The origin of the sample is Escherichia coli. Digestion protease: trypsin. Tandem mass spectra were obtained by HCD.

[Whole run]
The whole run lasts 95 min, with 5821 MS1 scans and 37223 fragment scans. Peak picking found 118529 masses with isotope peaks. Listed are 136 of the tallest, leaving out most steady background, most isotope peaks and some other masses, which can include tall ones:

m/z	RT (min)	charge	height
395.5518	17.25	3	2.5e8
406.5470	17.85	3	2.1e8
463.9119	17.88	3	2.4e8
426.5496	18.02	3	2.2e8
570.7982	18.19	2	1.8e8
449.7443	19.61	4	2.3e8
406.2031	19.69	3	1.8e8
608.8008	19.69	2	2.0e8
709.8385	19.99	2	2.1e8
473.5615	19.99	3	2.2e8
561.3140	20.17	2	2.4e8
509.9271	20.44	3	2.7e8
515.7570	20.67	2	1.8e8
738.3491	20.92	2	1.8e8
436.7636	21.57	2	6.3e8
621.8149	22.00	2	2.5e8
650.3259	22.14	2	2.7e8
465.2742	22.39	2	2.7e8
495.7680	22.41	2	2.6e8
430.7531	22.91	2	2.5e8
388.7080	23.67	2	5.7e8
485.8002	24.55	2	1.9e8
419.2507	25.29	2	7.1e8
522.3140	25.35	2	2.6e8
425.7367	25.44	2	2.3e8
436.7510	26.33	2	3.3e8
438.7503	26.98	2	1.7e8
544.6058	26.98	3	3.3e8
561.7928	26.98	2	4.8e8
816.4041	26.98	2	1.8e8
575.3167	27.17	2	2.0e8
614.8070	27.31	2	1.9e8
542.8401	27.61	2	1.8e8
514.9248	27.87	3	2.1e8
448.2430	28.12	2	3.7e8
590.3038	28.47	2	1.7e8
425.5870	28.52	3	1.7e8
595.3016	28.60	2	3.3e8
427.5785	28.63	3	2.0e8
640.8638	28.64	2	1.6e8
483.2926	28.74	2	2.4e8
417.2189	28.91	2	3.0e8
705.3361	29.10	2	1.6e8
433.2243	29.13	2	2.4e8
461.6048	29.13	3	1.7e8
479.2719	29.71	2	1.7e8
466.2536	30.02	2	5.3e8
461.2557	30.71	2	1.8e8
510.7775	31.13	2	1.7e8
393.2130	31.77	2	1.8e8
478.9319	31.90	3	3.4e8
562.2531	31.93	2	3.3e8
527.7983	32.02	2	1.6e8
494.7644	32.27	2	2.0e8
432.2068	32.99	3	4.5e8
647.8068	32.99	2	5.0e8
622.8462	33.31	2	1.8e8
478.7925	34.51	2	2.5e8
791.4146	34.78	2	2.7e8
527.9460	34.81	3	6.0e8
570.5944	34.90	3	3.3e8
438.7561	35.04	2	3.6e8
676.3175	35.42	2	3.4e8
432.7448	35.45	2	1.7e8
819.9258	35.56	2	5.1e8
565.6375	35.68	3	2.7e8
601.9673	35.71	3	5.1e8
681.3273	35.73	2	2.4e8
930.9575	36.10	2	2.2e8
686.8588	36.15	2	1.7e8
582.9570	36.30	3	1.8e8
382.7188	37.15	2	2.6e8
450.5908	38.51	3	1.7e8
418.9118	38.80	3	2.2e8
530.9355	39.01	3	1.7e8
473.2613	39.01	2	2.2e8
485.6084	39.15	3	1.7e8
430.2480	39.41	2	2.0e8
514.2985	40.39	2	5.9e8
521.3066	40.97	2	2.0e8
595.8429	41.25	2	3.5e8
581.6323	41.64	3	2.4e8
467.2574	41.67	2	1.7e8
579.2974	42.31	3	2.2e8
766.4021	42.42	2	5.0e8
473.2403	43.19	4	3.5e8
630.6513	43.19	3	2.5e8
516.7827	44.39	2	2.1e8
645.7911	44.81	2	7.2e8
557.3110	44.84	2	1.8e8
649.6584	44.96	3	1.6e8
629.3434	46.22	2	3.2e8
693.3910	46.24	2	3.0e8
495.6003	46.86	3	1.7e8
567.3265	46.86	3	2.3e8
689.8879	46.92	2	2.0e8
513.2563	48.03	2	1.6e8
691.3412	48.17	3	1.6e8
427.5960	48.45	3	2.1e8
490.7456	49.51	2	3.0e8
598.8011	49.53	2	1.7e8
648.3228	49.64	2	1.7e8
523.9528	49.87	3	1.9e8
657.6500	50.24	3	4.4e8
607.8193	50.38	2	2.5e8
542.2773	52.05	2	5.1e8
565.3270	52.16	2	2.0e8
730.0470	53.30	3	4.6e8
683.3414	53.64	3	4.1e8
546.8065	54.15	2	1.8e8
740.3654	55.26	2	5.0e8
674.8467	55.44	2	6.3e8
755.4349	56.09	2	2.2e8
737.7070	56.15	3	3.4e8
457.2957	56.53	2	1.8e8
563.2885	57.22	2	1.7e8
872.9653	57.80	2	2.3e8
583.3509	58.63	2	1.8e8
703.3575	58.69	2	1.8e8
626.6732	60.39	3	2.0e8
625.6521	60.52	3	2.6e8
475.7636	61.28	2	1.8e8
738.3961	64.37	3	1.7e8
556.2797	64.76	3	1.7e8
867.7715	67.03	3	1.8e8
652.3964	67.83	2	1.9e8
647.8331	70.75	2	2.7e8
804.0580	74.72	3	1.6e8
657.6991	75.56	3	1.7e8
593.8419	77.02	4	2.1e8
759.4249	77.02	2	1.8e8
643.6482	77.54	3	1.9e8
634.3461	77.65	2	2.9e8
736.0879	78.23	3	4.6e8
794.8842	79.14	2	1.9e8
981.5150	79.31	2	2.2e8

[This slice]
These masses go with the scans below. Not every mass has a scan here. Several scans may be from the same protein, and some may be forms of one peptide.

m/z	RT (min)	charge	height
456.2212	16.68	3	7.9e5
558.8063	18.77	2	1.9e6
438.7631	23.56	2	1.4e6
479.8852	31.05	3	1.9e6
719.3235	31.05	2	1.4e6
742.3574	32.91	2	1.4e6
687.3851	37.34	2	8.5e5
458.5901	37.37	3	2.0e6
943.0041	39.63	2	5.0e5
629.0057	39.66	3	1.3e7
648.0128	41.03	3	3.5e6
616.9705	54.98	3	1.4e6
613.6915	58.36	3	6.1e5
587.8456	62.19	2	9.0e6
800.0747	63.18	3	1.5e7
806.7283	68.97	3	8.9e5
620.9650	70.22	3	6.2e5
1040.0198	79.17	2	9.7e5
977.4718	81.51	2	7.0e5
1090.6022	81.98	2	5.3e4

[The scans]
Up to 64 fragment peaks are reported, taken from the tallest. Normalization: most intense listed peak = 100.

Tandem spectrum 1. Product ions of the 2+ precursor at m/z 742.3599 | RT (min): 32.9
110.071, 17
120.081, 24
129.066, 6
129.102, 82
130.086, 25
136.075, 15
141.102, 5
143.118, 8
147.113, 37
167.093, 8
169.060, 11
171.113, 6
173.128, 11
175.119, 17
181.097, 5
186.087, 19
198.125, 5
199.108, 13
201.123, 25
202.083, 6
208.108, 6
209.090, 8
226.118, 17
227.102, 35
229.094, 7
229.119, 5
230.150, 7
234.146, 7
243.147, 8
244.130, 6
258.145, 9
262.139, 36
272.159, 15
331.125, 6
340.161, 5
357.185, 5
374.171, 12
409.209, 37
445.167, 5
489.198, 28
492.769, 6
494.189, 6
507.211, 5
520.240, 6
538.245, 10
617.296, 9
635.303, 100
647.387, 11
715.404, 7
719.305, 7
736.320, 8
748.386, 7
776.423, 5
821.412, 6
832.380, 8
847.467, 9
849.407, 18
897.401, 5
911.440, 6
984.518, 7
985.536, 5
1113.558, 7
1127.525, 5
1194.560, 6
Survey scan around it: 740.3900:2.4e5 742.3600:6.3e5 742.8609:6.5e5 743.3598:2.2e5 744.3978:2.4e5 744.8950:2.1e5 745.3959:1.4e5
Peak labels: F immonium at 120.081; y1-H2O at 129.102; y1-NH3 at 130.086; Y immonium at 136.075; y1 at 147.113; internal PE-CO at 199.108; internal NS at 202.083; internal PE-H2O at 209.090; b2-NH3 at 226.118; internal PE at 227.102; internal NN at 229.094; b2 at 243.147; y2-H2O at 244.130; y2 at 262.139; internal NSE at 331.125; b3-NH3 at 340.161; b3 at 357.185; internal PEF at 374.171; y3 at 409.209; internal NNSE at 445.167; internal PEFD at 489.198; internal NSEY at 494.189; y4-H2O at 520.240; y4 at 538.245; y5-H2O at 617.296; y5 at 635.303; b6-NH3 at 719.305; b6 at 736.320; y6 at 748.386; a7 at 821.412; b7-NH3 at 832.380; b7 at 849.407; y7 at 911.440; y9 at 1127.525
Best match: KNNSEYIPEFDK (confident, 99%)
From: Lipid A biosynthesis myristoyltransferase (lpxM, P24205)
Further peaks fit a co-eluting peptide: TVAVEHAEPVYLR, 2+, precursor 742.40. Ions: y1 at 175.119; b2 at 201.123; b3 at 272.159; y5 at 647.387; y7 at 847.467; y8 at 984.518

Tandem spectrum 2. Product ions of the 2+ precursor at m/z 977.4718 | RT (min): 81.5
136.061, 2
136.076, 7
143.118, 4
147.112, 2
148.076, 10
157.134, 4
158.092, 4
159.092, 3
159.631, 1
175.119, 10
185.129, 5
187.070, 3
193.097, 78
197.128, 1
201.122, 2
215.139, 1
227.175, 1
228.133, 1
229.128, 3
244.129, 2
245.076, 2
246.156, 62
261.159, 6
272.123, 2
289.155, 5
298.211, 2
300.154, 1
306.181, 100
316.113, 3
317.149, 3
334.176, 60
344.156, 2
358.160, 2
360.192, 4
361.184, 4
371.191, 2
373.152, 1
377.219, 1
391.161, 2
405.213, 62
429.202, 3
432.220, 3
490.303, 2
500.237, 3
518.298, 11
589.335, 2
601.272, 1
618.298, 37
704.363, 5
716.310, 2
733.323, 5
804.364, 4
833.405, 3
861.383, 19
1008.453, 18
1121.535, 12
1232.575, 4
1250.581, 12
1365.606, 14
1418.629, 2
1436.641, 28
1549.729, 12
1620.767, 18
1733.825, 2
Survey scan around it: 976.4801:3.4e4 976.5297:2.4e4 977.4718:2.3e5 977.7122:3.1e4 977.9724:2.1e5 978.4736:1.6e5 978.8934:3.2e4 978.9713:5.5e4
Peak labels: Y immonium at 136.076; internal LA-CO at 157.134; y1-NH3 at 158.092; W immonium at 159.092; y1 at 175.119; internal LA at 185.129; internal AD at 187.070; a1 at 193.097; y2-NH3 at 229.128; internal DE at 245.076; y2 at 246.156; internal LF at 261.159; internal LAI at 298.211; internal IAD at 300.154; a2 at 306.181; internal ADE at 316.113; b2 at 334.176; y3-NH3 at 344.156; internal DEL at 358.160; y3 at 361.184; internal AIAD at 371.191; internal ADW at 373.152; a3 at 377.219; internal FGAD at 391.161; b3 at 405.213; y4 at 432.220; a4 at 490.303; b4 at 518.298; b5 at 589.335; y5-NH3 at 601.272; y5 at 618.298; b6 at 704.363; y6 at 733.323; y7 at 804.364; b7 at 833.405; y8 at 861.383; y9 at 1008.453; y10 at 1121.535; y11-H2O at 1232.575; y11 at 1250.581; y12 at 1365.606; y13-H2O at 1418.629; y13 at 1436.641; y14 at 1549.729; y15 at 1620.767
Best match: [Carbamidomethyl]-YLAIADELFGADWADAR (leaning, 75%)
From: Deoxyribose-phosphate aldolase (deoC, Q8XB36), if the peptide is right

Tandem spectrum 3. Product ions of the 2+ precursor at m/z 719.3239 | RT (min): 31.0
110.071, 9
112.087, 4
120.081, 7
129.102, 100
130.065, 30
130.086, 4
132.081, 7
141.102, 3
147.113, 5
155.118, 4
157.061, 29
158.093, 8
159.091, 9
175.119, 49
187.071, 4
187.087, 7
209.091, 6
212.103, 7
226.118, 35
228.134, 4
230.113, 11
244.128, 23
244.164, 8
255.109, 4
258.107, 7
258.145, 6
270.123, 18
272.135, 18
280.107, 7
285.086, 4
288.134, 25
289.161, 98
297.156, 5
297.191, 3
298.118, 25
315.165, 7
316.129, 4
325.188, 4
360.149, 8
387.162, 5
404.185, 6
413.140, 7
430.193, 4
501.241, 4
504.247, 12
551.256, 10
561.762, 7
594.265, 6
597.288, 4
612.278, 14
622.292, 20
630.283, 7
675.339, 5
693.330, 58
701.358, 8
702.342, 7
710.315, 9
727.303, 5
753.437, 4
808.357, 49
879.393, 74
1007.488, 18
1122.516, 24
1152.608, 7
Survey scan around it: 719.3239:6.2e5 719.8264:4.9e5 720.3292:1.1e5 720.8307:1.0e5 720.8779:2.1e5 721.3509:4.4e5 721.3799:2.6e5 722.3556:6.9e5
Peak labels: R-NH3 immonium at 112.087; F immonium at 120.081; y1-NH3 at 158.093; W immonium at 159.091; y1 at 175.119; internal AD at 187.071; internal DK at 244.128; internal ADA at 258.107; y2-NH3 at 272.135; a2 at 288.134; y2 at 289.161; b2-H2O at 298.118; internal DKA at 315.165; b2 at 316.129; y3-NH3 at 387.162; y3 at 404.185; internal DKAD at 430.193; internal WDKA at 501.241; y9^2 at 504.247; y4 at 551.256; y10^2 at 561.762; b5-H2O at 612.278; y5 at 622.292; b5 at 630.283; y6 at 693.330; p-H2O^2 at 710.315; b6-H2O at 727.303; y7 at 808.357; y8 at 879.393; y9 at 1007.488; y10 at 1122.516
Best match: EWDKADAAFDNR (confident, 99%)
From: UPF0482 protein YnfB (ynfB, Q8X7A0)

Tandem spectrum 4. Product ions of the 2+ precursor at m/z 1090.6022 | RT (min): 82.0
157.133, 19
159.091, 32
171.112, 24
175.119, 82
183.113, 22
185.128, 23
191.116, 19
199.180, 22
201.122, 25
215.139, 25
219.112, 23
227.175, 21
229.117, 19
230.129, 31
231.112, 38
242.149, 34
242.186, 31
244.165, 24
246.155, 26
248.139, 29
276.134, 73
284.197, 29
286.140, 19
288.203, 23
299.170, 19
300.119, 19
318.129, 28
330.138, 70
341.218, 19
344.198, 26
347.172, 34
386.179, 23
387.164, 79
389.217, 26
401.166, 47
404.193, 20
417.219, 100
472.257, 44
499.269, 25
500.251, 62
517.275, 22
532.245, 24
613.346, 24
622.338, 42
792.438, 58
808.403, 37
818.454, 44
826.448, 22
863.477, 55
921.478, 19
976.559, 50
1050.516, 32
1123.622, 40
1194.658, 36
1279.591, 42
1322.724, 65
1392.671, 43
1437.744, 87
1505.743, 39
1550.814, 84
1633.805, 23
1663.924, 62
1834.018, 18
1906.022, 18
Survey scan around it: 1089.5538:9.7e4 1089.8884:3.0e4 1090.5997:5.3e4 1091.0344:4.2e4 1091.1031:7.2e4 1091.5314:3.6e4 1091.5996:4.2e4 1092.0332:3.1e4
Peak labels: internal LA-CO at 157.133; internal GL at 171.112; y1 at 175.119; internal LA at 185.128; internal FA-CO at 191.116; internal LL-CO at 199.180; internal LD-CO at 201.122; internal FA at 219.112; internal LL at 227.175; internal LD at 229.117; internal AGL at 242.149; a2 at 248.139; b2 at 276.134; internal GLL at 284.197; y2 at 288.203; internal AGLG at 299.170; b3 at 347.172; b4-H2O at 386.179; b4-NH3 at 387.164; internal FAGL at 389.217; b4 at 404.193; b5-H2O at 499.269; b5-NH3 at 500.251; b5 at 517.275; b6-NH3 at 613.346; y5 at 622.338; y7 at 792.438; y8 at 863.477; y9 at 976.559; y10 at 1123.622; y11 at 1194.658; y12 at 1322.724; y13 at 1437.744; y14 at 1550.814; y15 at 1663.924; y17 at 1834.018
Best match: QFAGLLLDQAFLAGLGNYLR (confident, 99%)
From: Endonuclease 8 (nei, Q8X9C6)

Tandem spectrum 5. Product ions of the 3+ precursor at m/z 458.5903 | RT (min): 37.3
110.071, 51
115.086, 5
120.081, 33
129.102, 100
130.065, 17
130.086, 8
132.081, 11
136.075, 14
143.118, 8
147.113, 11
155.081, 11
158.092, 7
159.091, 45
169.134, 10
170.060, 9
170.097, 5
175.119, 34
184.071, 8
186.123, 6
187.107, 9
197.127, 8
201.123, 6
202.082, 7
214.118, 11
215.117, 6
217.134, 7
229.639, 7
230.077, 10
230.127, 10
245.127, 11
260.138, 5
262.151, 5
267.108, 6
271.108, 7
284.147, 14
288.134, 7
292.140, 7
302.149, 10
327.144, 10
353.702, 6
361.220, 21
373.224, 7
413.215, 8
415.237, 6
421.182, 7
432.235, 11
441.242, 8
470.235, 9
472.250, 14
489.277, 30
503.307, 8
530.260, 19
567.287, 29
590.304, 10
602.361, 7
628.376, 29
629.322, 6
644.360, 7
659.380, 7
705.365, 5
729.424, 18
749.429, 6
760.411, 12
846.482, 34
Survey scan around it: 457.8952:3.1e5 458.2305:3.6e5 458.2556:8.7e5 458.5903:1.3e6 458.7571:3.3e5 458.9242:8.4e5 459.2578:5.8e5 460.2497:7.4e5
Peak labels: F immonium at 120.081; y1-NH3 at 158.092; y1 at 175.119; a2 at 202.082; b2 at 230.077; y3 at 361.220; internal KPF at 373.224; y4-NH3 at 472.250; y4 at 489.277; y5 at 602.361; y6 at 749.429; y7 at 846.482
Best match: NDGIKPFIQSVR (confident, 99%)
From: Lipid A biosynthesis myristoyltransferase (lpxM, P24205)

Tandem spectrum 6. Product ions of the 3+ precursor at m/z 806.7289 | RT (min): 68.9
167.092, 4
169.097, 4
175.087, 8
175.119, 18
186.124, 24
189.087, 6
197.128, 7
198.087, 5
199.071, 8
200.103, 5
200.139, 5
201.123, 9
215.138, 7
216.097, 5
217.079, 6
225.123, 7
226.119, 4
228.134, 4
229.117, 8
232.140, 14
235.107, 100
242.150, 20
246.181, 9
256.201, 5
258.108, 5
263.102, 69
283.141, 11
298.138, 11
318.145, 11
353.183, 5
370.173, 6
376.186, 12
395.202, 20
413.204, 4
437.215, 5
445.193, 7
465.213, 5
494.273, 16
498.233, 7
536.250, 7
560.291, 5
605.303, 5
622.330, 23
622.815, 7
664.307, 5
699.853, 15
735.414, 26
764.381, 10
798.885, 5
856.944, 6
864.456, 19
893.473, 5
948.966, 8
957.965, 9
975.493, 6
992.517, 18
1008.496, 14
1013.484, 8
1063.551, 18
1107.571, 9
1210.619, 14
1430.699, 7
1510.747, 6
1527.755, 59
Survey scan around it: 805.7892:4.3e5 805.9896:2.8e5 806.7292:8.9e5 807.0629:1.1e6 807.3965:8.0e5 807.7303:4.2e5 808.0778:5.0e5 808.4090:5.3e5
Peak labels: y1 at 175.119; internal GK at 186.124; internal QS-H2O at 198.087; internal AQ at 200.103; internal QV-CO at 200.139; internal QS at 216.097; internal QV at 228.134; y2 at 232.140; a2 at 235.107; internal LQ at 242.150; internal QE at 258.108; b2 at 263.102; internal PGY at 318.145; b3 at 376.186; y3 at 395.202; internal PGYF at 465.213; y4 at 494.273; internal PGYFA at 536.250; y5-NH3 at 605.303; y5 at 622.330; internal PGYFAQ at 664.307; y6 at 735.414; y13^2 at 764.381; y15^2 at 856.944; y7 at 864.456; y17-H2O^2 at 948.966; y17^2 at 957.965; y8-NH3 at 975.493; y8 at 992.517; y18-NH3^2 at 1013.484; y9 at 1063.551; y10 at 1210.619; y12 at 1430.699; y13 at 1527.755
Best match: DFLQSDGKPGYFAQELQVYGR (confident, 99%)
From: Formamidopyrimidine-DNA glycosylase (mutM, P64148)

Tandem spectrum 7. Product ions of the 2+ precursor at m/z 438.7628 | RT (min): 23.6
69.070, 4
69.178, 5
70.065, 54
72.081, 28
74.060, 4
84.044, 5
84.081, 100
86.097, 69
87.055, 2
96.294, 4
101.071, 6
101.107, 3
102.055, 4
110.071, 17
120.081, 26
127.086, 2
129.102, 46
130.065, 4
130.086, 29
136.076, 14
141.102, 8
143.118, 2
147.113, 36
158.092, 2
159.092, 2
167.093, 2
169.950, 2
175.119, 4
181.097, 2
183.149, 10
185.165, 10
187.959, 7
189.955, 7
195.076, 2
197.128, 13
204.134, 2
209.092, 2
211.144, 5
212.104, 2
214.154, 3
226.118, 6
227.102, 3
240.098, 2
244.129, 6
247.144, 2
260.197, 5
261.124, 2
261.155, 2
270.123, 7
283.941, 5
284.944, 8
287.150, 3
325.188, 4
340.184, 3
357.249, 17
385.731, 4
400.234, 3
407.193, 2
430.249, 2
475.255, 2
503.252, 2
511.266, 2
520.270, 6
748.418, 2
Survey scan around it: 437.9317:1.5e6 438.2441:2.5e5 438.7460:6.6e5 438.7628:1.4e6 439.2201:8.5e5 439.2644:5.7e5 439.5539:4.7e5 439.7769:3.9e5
Peak labels: P immonium at 70.065; K-NH3 immonium at 84.081; L/I immonium at 86.097; a1 at 101.107; y1-H2O at 129.102; y1-NH3 at 130.086; Y immonium at 136.076; y1 at 147.113; b2-H2O at 226.118; b2-NH3 at 227.102; b2 at 244.129; y2 at 260.197; b3-NH3 at 340.184; y3 at 357.249; p-NH3^2 at 430.249; b4-NH3 at 503.252; y6 at 748.418
Best match: KDLYPIK (confident, 99%)
From: Lipid A biosynthesis myristoyltransferase (lpxM, P24205)

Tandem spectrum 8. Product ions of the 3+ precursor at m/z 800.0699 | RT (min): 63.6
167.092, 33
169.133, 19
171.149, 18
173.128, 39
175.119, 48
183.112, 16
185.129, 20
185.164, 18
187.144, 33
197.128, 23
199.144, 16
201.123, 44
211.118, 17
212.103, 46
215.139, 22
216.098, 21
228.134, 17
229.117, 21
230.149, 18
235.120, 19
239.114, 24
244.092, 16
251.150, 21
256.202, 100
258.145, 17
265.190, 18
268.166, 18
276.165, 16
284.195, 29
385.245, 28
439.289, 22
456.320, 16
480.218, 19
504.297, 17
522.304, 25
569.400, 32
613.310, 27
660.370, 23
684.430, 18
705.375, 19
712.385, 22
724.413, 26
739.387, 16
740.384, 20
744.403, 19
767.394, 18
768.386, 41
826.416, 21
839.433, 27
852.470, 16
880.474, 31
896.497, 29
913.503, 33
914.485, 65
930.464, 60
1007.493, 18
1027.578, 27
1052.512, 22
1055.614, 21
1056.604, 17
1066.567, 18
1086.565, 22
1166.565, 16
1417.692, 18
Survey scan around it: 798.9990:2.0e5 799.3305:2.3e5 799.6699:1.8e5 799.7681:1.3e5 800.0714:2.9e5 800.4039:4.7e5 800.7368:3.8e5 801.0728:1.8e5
Peak labels: y1 at 175.119; b2 at 185.129; b3-H2O at 268.166; y2 at 276.165; b4 at 385.245; y6 at 660.370; y15^2 at 826.416; y18^2 at 1007.493; y13 at 1417.692
Best match: IATVTNFPHGN[Deamidated]DDIEIALAETR (tentative, 50%)
From: Deoxyribose-phosphate aldolase (deoC, Q8XB36), if the peptide is right

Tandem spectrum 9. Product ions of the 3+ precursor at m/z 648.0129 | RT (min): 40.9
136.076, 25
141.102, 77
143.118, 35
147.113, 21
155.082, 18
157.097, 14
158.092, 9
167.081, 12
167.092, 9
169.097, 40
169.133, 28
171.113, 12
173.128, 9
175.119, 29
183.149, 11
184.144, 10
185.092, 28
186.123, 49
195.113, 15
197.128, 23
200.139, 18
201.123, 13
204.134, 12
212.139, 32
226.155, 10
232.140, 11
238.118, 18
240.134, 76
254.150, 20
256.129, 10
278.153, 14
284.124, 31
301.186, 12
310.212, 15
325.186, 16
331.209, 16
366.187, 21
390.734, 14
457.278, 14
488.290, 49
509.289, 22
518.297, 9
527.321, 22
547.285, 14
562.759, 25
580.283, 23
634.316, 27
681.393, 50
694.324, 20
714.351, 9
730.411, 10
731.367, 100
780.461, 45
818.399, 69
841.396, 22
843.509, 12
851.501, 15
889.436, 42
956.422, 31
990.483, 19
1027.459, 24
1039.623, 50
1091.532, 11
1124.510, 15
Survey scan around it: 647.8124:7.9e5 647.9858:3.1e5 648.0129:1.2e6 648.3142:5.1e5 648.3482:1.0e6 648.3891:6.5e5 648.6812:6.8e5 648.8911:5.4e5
Peak labels: y1-NH3 at 158.092; y1 at 175.119; b1 at 186.123; y2 at 232.140; internal ASP-H2O at 238.118; internal PGV at 254.150; internal ASP at 256.129; internal PGVA at 325.186; y3 at 331.209; y7^2 at 366.187; b7^2 at 390.734; b10-H2O^2 at 518.297; b4 at 527.321; y5 at 547.285; y6 at 634.316; b6 at 681.393; y7 at 731.367; b7 at 780.461; y8 at 818.399; b8 at 851.501; y9 at 889.436; y10 at 990.483; y11 at 1091.532
Best match: [Carbamidomethyl]-KVEIPGVATTASPSSEVGR (leaning, 75%) / K[Carbamidomethyl]VEIPGVATTASPSSEVGR (doubtful, 15%)
Positional isomers that this scan does not fully resolve.
From: Protein YdgH (ydgH, P76177)

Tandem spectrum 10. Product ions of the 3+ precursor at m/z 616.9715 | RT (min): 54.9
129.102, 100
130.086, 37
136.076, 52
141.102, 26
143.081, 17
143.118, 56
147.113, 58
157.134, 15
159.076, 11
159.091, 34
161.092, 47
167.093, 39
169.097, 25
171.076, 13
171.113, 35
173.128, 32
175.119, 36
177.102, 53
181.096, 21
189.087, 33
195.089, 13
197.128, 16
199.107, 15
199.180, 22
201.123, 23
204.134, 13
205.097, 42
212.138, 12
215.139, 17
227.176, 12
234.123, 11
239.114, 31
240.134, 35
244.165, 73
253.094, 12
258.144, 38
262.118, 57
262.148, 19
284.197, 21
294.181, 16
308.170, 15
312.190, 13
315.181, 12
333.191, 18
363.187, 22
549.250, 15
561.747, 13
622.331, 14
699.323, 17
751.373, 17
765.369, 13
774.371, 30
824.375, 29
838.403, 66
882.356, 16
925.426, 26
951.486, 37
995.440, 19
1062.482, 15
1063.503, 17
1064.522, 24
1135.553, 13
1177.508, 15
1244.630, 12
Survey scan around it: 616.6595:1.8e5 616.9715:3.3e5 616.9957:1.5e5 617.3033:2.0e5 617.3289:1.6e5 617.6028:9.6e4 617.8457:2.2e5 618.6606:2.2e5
Peak labels: y1-H2O at 129.102; y1-NH3 at 130.086; y1 at 147.113; a2 at 161.092; b2-H2O at 171.076; b2 at 189.087; y2-H2O at 258.144; y3 at 363.187; y5 at 549.250; y15-H2O^2 at 765.369; y15^2 at 774.371; y8 at 824.375; y9 at 925.426; y10 at 1062.482; y11 at 1177.508
Best match: TSLGSLLDHTGAFGESEK (confident, 99%)
From: Biodegradative arginine decarboxylase (adiA, P28629)

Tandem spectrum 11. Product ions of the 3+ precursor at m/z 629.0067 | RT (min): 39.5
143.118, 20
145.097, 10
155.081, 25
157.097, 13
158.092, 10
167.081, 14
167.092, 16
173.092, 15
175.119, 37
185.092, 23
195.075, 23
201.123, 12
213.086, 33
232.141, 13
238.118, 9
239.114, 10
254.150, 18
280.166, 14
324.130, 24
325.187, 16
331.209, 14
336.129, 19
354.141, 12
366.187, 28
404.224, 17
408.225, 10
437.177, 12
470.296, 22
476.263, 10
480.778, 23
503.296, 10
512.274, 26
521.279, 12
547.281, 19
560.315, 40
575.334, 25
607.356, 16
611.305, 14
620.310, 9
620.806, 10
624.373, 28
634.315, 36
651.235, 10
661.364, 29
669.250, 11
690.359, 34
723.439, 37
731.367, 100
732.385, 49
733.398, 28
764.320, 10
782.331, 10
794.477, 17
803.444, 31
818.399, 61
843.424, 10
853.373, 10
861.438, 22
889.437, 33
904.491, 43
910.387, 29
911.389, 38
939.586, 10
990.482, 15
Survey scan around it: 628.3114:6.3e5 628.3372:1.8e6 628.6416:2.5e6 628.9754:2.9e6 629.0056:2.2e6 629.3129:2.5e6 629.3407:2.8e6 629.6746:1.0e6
Peak labels: y1-NH3 at 158.092; y1 at 175.119; y2 at 232.141; internal PGV at 254.150; internal PGVA at 325.187; y3 at 331.209; y7^2 at 366.187; b4 at 470.296; y5 at 547.281; b6 at 624.373; y6 at 634.315; b7 at 723.439; y7 at 731.367; b8 at 794.477; y8 at 818.399; y9 at 889.437; y10 at 990.482
Best match: KVEIPGVATTASPSSEVGR (confident, 99%)
From: Protein YdgH (ydgH, P76177)

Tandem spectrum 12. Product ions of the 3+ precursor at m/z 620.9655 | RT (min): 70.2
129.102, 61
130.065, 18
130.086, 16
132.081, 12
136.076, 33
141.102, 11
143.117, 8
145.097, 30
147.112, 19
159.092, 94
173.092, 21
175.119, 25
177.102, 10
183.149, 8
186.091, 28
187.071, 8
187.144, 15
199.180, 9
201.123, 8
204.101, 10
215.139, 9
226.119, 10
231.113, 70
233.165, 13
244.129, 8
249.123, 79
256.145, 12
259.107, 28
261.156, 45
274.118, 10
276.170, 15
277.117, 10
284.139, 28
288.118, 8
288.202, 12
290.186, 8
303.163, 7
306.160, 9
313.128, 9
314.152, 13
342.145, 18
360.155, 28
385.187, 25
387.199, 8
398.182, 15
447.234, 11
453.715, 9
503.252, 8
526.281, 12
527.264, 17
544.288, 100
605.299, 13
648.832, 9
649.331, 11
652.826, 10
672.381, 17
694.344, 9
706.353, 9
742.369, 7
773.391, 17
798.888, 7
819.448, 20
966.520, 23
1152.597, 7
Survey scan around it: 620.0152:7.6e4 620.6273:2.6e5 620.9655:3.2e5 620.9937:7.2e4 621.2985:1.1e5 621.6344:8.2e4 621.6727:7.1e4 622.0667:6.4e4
Peak labels: y1-H2O at 129.102; y1-NH3 at 130.086; internal TA-CO at 145.097; y1 at 147.112; W immonium at 159.092; internal TA at 173.092; internal AD at 187.071; y2-NH3 at 244.129; a2 at 249.123; internal PW-CO at 256.145; b2-H2O at 259.107; y2 at 261.156; internal SW at 274.118; internal FK at 276.170; b2 at 277.117; internal PW at 284.139; internal TAD at 288.118; b3-H2O at 360.155; internal PWN at 398.182; y3 at 447.234; y4-NH3 at 527.264; y4 at 544.288; y10^2 at 648.832; y10^2 iso1 at 649.331; y5 at 672.381; y6 at 819.448; y7 at 966.520; y8 at 1152.597
Best match: EFTADGSWFFKPWNK isolated at M+1 (confident, 99%)
From: Biodegradative arginine decarboxylase (adiA, P28629)

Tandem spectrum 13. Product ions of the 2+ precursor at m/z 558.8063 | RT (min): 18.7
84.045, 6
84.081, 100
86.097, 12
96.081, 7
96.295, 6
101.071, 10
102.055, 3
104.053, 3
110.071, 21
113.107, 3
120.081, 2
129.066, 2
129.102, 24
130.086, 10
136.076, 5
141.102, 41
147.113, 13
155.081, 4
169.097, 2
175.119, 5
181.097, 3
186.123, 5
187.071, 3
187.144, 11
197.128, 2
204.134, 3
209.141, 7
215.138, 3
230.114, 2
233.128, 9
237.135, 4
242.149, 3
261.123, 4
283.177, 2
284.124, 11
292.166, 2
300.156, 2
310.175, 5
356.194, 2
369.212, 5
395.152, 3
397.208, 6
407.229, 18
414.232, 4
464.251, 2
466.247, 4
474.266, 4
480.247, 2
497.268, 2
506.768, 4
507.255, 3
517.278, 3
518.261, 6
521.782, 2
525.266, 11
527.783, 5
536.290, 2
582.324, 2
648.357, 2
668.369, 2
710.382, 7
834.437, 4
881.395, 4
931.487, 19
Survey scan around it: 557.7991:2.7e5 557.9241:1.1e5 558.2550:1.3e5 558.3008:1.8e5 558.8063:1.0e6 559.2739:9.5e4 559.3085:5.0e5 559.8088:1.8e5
Peak labels: nothing assigned
Best match: unknown

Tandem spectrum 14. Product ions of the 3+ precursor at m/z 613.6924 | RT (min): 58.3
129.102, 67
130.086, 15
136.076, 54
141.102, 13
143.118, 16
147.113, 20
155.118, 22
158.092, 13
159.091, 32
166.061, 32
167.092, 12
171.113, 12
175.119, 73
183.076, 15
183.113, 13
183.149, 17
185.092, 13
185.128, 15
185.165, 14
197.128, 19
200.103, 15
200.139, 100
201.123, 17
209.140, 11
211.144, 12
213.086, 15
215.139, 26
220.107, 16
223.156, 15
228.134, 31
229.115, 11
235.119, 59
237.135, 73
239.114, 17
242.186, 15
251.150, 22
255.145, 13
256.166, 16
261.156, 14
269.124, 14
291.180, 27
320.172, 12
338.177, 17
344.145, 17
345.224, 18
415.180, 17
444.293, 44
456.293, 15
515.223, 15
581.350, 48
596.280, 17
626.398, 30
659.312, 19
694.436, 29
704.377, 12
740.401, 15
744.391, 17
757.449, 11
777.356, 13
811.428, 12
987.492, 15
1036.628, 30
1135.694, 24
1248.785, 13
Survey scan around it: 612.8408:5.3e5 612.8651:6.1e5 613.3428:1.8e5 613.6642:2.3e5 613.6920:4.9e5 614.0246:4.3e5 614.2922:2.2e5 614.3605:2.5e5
Peak labels: y1-NH3 at 158.092; y1 at 175.119; a2 at 200.139; b2 at 228.134; y5^2 at 291.180; y4 at 444.293; y5 at 581.350; y6 at 694.436; b6 at 704.377; y10 at 1036.628; y11 at 1135.694; y12 at 1248.785
Best match: [Carbamidomethyl]-GIEPHLVGATILHAVVR (tentative, 45%) / GIEPH[Carbamidomethyl]LVGATILHAVVR (doubtful, 25%)
Positional isomers that this scan does not fully resolve.
From: Formamidopyrimidine-DNA glycosylase (mutM, P64148), if the peptide is right

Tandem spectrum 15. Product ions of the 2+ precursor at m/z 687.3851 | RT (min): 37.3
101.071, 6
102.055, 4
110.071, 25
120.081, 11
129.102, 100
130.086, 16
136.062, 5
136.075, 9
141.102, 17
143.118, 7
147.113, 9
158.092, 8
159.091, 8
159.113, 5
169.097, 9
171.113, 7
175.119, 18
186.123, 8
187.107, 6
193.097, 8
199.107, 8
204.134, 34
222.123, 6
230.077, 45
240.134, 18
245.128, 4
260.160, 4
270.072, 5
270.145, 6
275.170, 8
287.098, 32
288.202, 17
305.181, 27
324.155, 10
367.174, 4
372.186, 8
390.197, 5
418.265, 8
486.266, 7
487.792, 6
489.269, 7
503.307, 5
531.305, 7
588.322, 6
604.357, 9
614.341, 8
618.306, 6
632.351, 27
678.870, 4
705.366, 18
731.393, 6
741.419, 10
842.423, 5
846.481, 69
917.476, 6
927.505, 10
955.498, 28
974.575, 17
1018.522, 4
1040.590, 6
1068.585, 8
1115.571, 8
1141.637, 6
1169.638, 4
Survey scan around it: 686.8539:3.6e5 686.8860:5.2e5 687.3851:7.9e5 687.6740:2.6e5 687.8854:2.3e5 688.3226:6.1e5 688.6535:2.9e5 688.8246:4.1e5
The same neutral mass as scan 5, in a different charge state and at about the same time. Recurring here: that scan's b2, y1 and y7.
Peak labels: Q immonium at 101.071; F immonium at 120.081; y1-NH3 at 158.092; y1 at 175.119; b2 at 230.077; b3-NH3 at 270.072; b3 at 287.098; internal PFIQ at 486.266; y8^2 at 487.792; p-NH3^2 at 678.870; y7 at 846.481; y8 at 974.575
Best match: NDGIKPFIQSVR (fairly confident, 90%)
From: Lipid A biosynthesis myristoyltransferase (lpxM, P24205)
Further peaks fit a co-eluting peptide: EKPTWLEVDAGK, 2+, precursor 686.86. Ions: y1 at 147.113; y2 at 204.134; y3 at 275.170; y4 at 390.197; y5 at 489.269; y6 at 618.306; y7 at 731.393; y8 at 917.476; y9 at 1018.522; y10 at 1115.571

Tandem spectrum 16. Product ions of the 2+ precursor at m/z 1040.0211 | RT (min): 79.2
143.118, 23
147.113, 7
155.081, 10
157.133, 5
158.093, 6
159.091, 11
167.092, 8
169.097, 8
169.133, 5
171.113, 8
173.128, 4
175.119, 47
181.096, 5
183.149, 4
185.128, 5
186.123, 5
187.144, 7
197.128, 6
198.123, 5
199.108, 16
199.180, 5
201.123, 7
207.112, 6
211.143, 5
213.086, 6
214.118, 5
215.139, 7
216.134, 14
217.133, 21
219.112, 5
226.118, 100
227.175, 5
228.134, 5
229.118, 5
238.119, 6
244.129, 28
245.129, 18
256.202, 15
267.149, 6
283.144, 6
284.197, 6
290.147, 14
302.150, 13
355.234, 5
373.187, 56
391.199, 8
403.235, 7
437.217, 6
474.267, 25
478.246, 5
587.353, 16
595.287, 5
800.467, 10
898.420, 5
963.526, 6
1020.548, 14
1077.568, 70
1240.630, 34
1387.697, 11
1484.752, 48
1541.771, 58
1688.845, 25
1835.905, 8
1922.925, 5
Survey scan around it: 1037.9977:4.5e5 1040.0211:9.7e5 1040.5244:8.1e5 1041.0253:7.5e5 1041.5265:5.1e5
Peak labels: internal GP at 155.081; internal IA-CO at 157.133; y1-NH3 at 158.093; y1 at 175.119; internal IA at 185.128; internal NV-CO at 186.123; internal LD-CO at 201.123; internal NV at 214.118; a2 at 216.134; internal PF-CO at 217.133; b2-H2O at 226.118; internal LD at 229.118; b2 at 244.129; internal PF at 245.129; internal VIA at 284.197; y2 at 290.147; internal FGP at 302.150; b3-H2O at 373.187; b3 at 391.199; y3 at 403.235; y4 at 474.267; y5 at 587.353; b5 at 595.287; y7 at 800.467; y8 at 963.526; y9 at 1020.548; y10 at 1077.568; y11 at 1240.630; y12 at 1387.697; y13 at 1484.752; y14 at 1541.771; y15 at 1688.845; y16 at 1835.905; y17 at 1922.925
Best match: [Carbamidomethyl]-VSFFGPFYGGYNVIALDR (fairly confident, 85%)
From: Outer membrane lipoprotein Blc (blc, P0A902)

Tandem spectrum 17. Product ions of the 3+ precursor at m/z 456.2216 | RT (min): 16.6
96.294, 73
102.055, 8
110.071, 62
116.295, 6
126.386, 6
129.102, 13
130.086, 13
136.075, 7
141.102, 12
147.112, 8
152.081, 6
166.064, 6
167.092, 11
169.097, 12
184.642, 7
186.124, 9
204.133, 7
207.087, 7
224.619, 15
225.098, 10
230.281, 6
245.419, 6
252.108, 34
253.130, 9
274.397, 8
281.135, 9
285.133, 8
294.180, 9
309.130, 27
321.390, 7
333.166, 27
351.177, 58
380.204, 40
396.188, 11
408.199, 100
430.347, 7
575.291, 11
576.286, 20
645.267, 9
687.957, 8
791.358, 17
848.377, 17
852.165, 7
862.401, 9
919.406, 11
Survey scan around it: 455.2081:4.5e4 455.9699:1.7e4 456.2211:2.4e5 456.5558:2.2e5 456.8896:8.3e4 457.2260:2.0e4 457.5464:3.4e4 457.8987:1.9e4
Peak labels: E immonium at 102.055; H immonium at 110.071; y1-H2O at 129.102; y1-NH3 at 130.086; y1 at 147.112; b4^2 at 224.619; b2 at 252.108; y2 at 294.180; b3-H2O at 333.166; b3 at 351.177; y6^2 at 396.188; y4 at 575.291; b6 at 576.286; y6 at 791.358; y7 at 848.377
Best match: HNVPAGSESH[Carbamidomethyl]FK (leaning, 70%)
From: DNA-binding transcriptional regulator BolA (bolA, P0ABE2), if the peptide is right

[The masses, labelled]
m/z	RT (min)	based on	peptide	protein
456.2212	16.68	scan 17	HNVPAGSESH[Carbamidomethyl]FK (uncertain)	bolA, if the peptide is right
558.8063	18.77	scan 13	unknown	-
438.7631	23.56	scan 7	KDLYPIK	lpxM
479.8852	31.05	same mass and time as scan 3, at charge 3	EWDKADAAFDNR	ynfB
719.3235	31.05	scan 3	EWDKADAAFDNR	ynfB
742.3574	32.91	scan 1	KNNSEYIPEFDK	lpxM
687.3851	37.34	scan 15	NDGIKPFIQSVR	lpxM
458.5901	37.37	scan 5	NDGIKPFIQSVR	lpxM
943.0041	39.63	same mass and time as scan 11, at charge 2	KVEIPGVATTASPSSEVGR	ydgH
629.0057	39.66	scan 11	KVEIPGVATTASPSSEVGR	ydgH
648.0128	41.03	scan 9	[Carbamidomethyl]-KVEIPGVATTASPSSEVGR (site uncertain)	ydgH
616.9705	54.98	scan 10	TSLGSLLDHTGAFGESEK	adiA
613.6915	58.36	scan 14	[Carbamidomethyl]-GIEPHLVGATILHAVVR (only a guess)	mutM, if the peptide is right
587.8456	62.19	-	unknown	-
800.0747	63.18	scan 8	IATVTNFPHGN[Deamidated]DDIEIALAETR (uncertain)	deoC, if the peptide is right
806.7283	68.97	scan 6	DFLQSDGKPGYFAQELQVYGR	mutM
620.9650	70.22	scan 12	EFTADGSWFFKPWNK isolated at M+1	adiA
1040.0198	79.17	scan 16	[Carbamidomethyl]-VSFFGPFYGGYNVIALDR	blc
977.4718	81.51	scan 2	[Carbamidomethyl]-YLAIADELFGADWADAR (uncertain)	deoC, if the peptide is right
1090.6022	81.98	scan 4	QFAGLLLDQAFLAGLGNYLR	nei

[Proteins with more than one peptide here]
- Scans 1, 5, 7 and 15: 3 peptides of Lipid A biosynthesis myristoyltransferase (lpxM, P24205). These scans cover residues 5-16, 188-199 and 317-323 of its 323 residues.
- Scans 10 and 12: 2 peptides of Biodegradative arginine decarboxylase (adiA, P28629). These scans cover residues 195-212 and 467-481 of its 755 residues.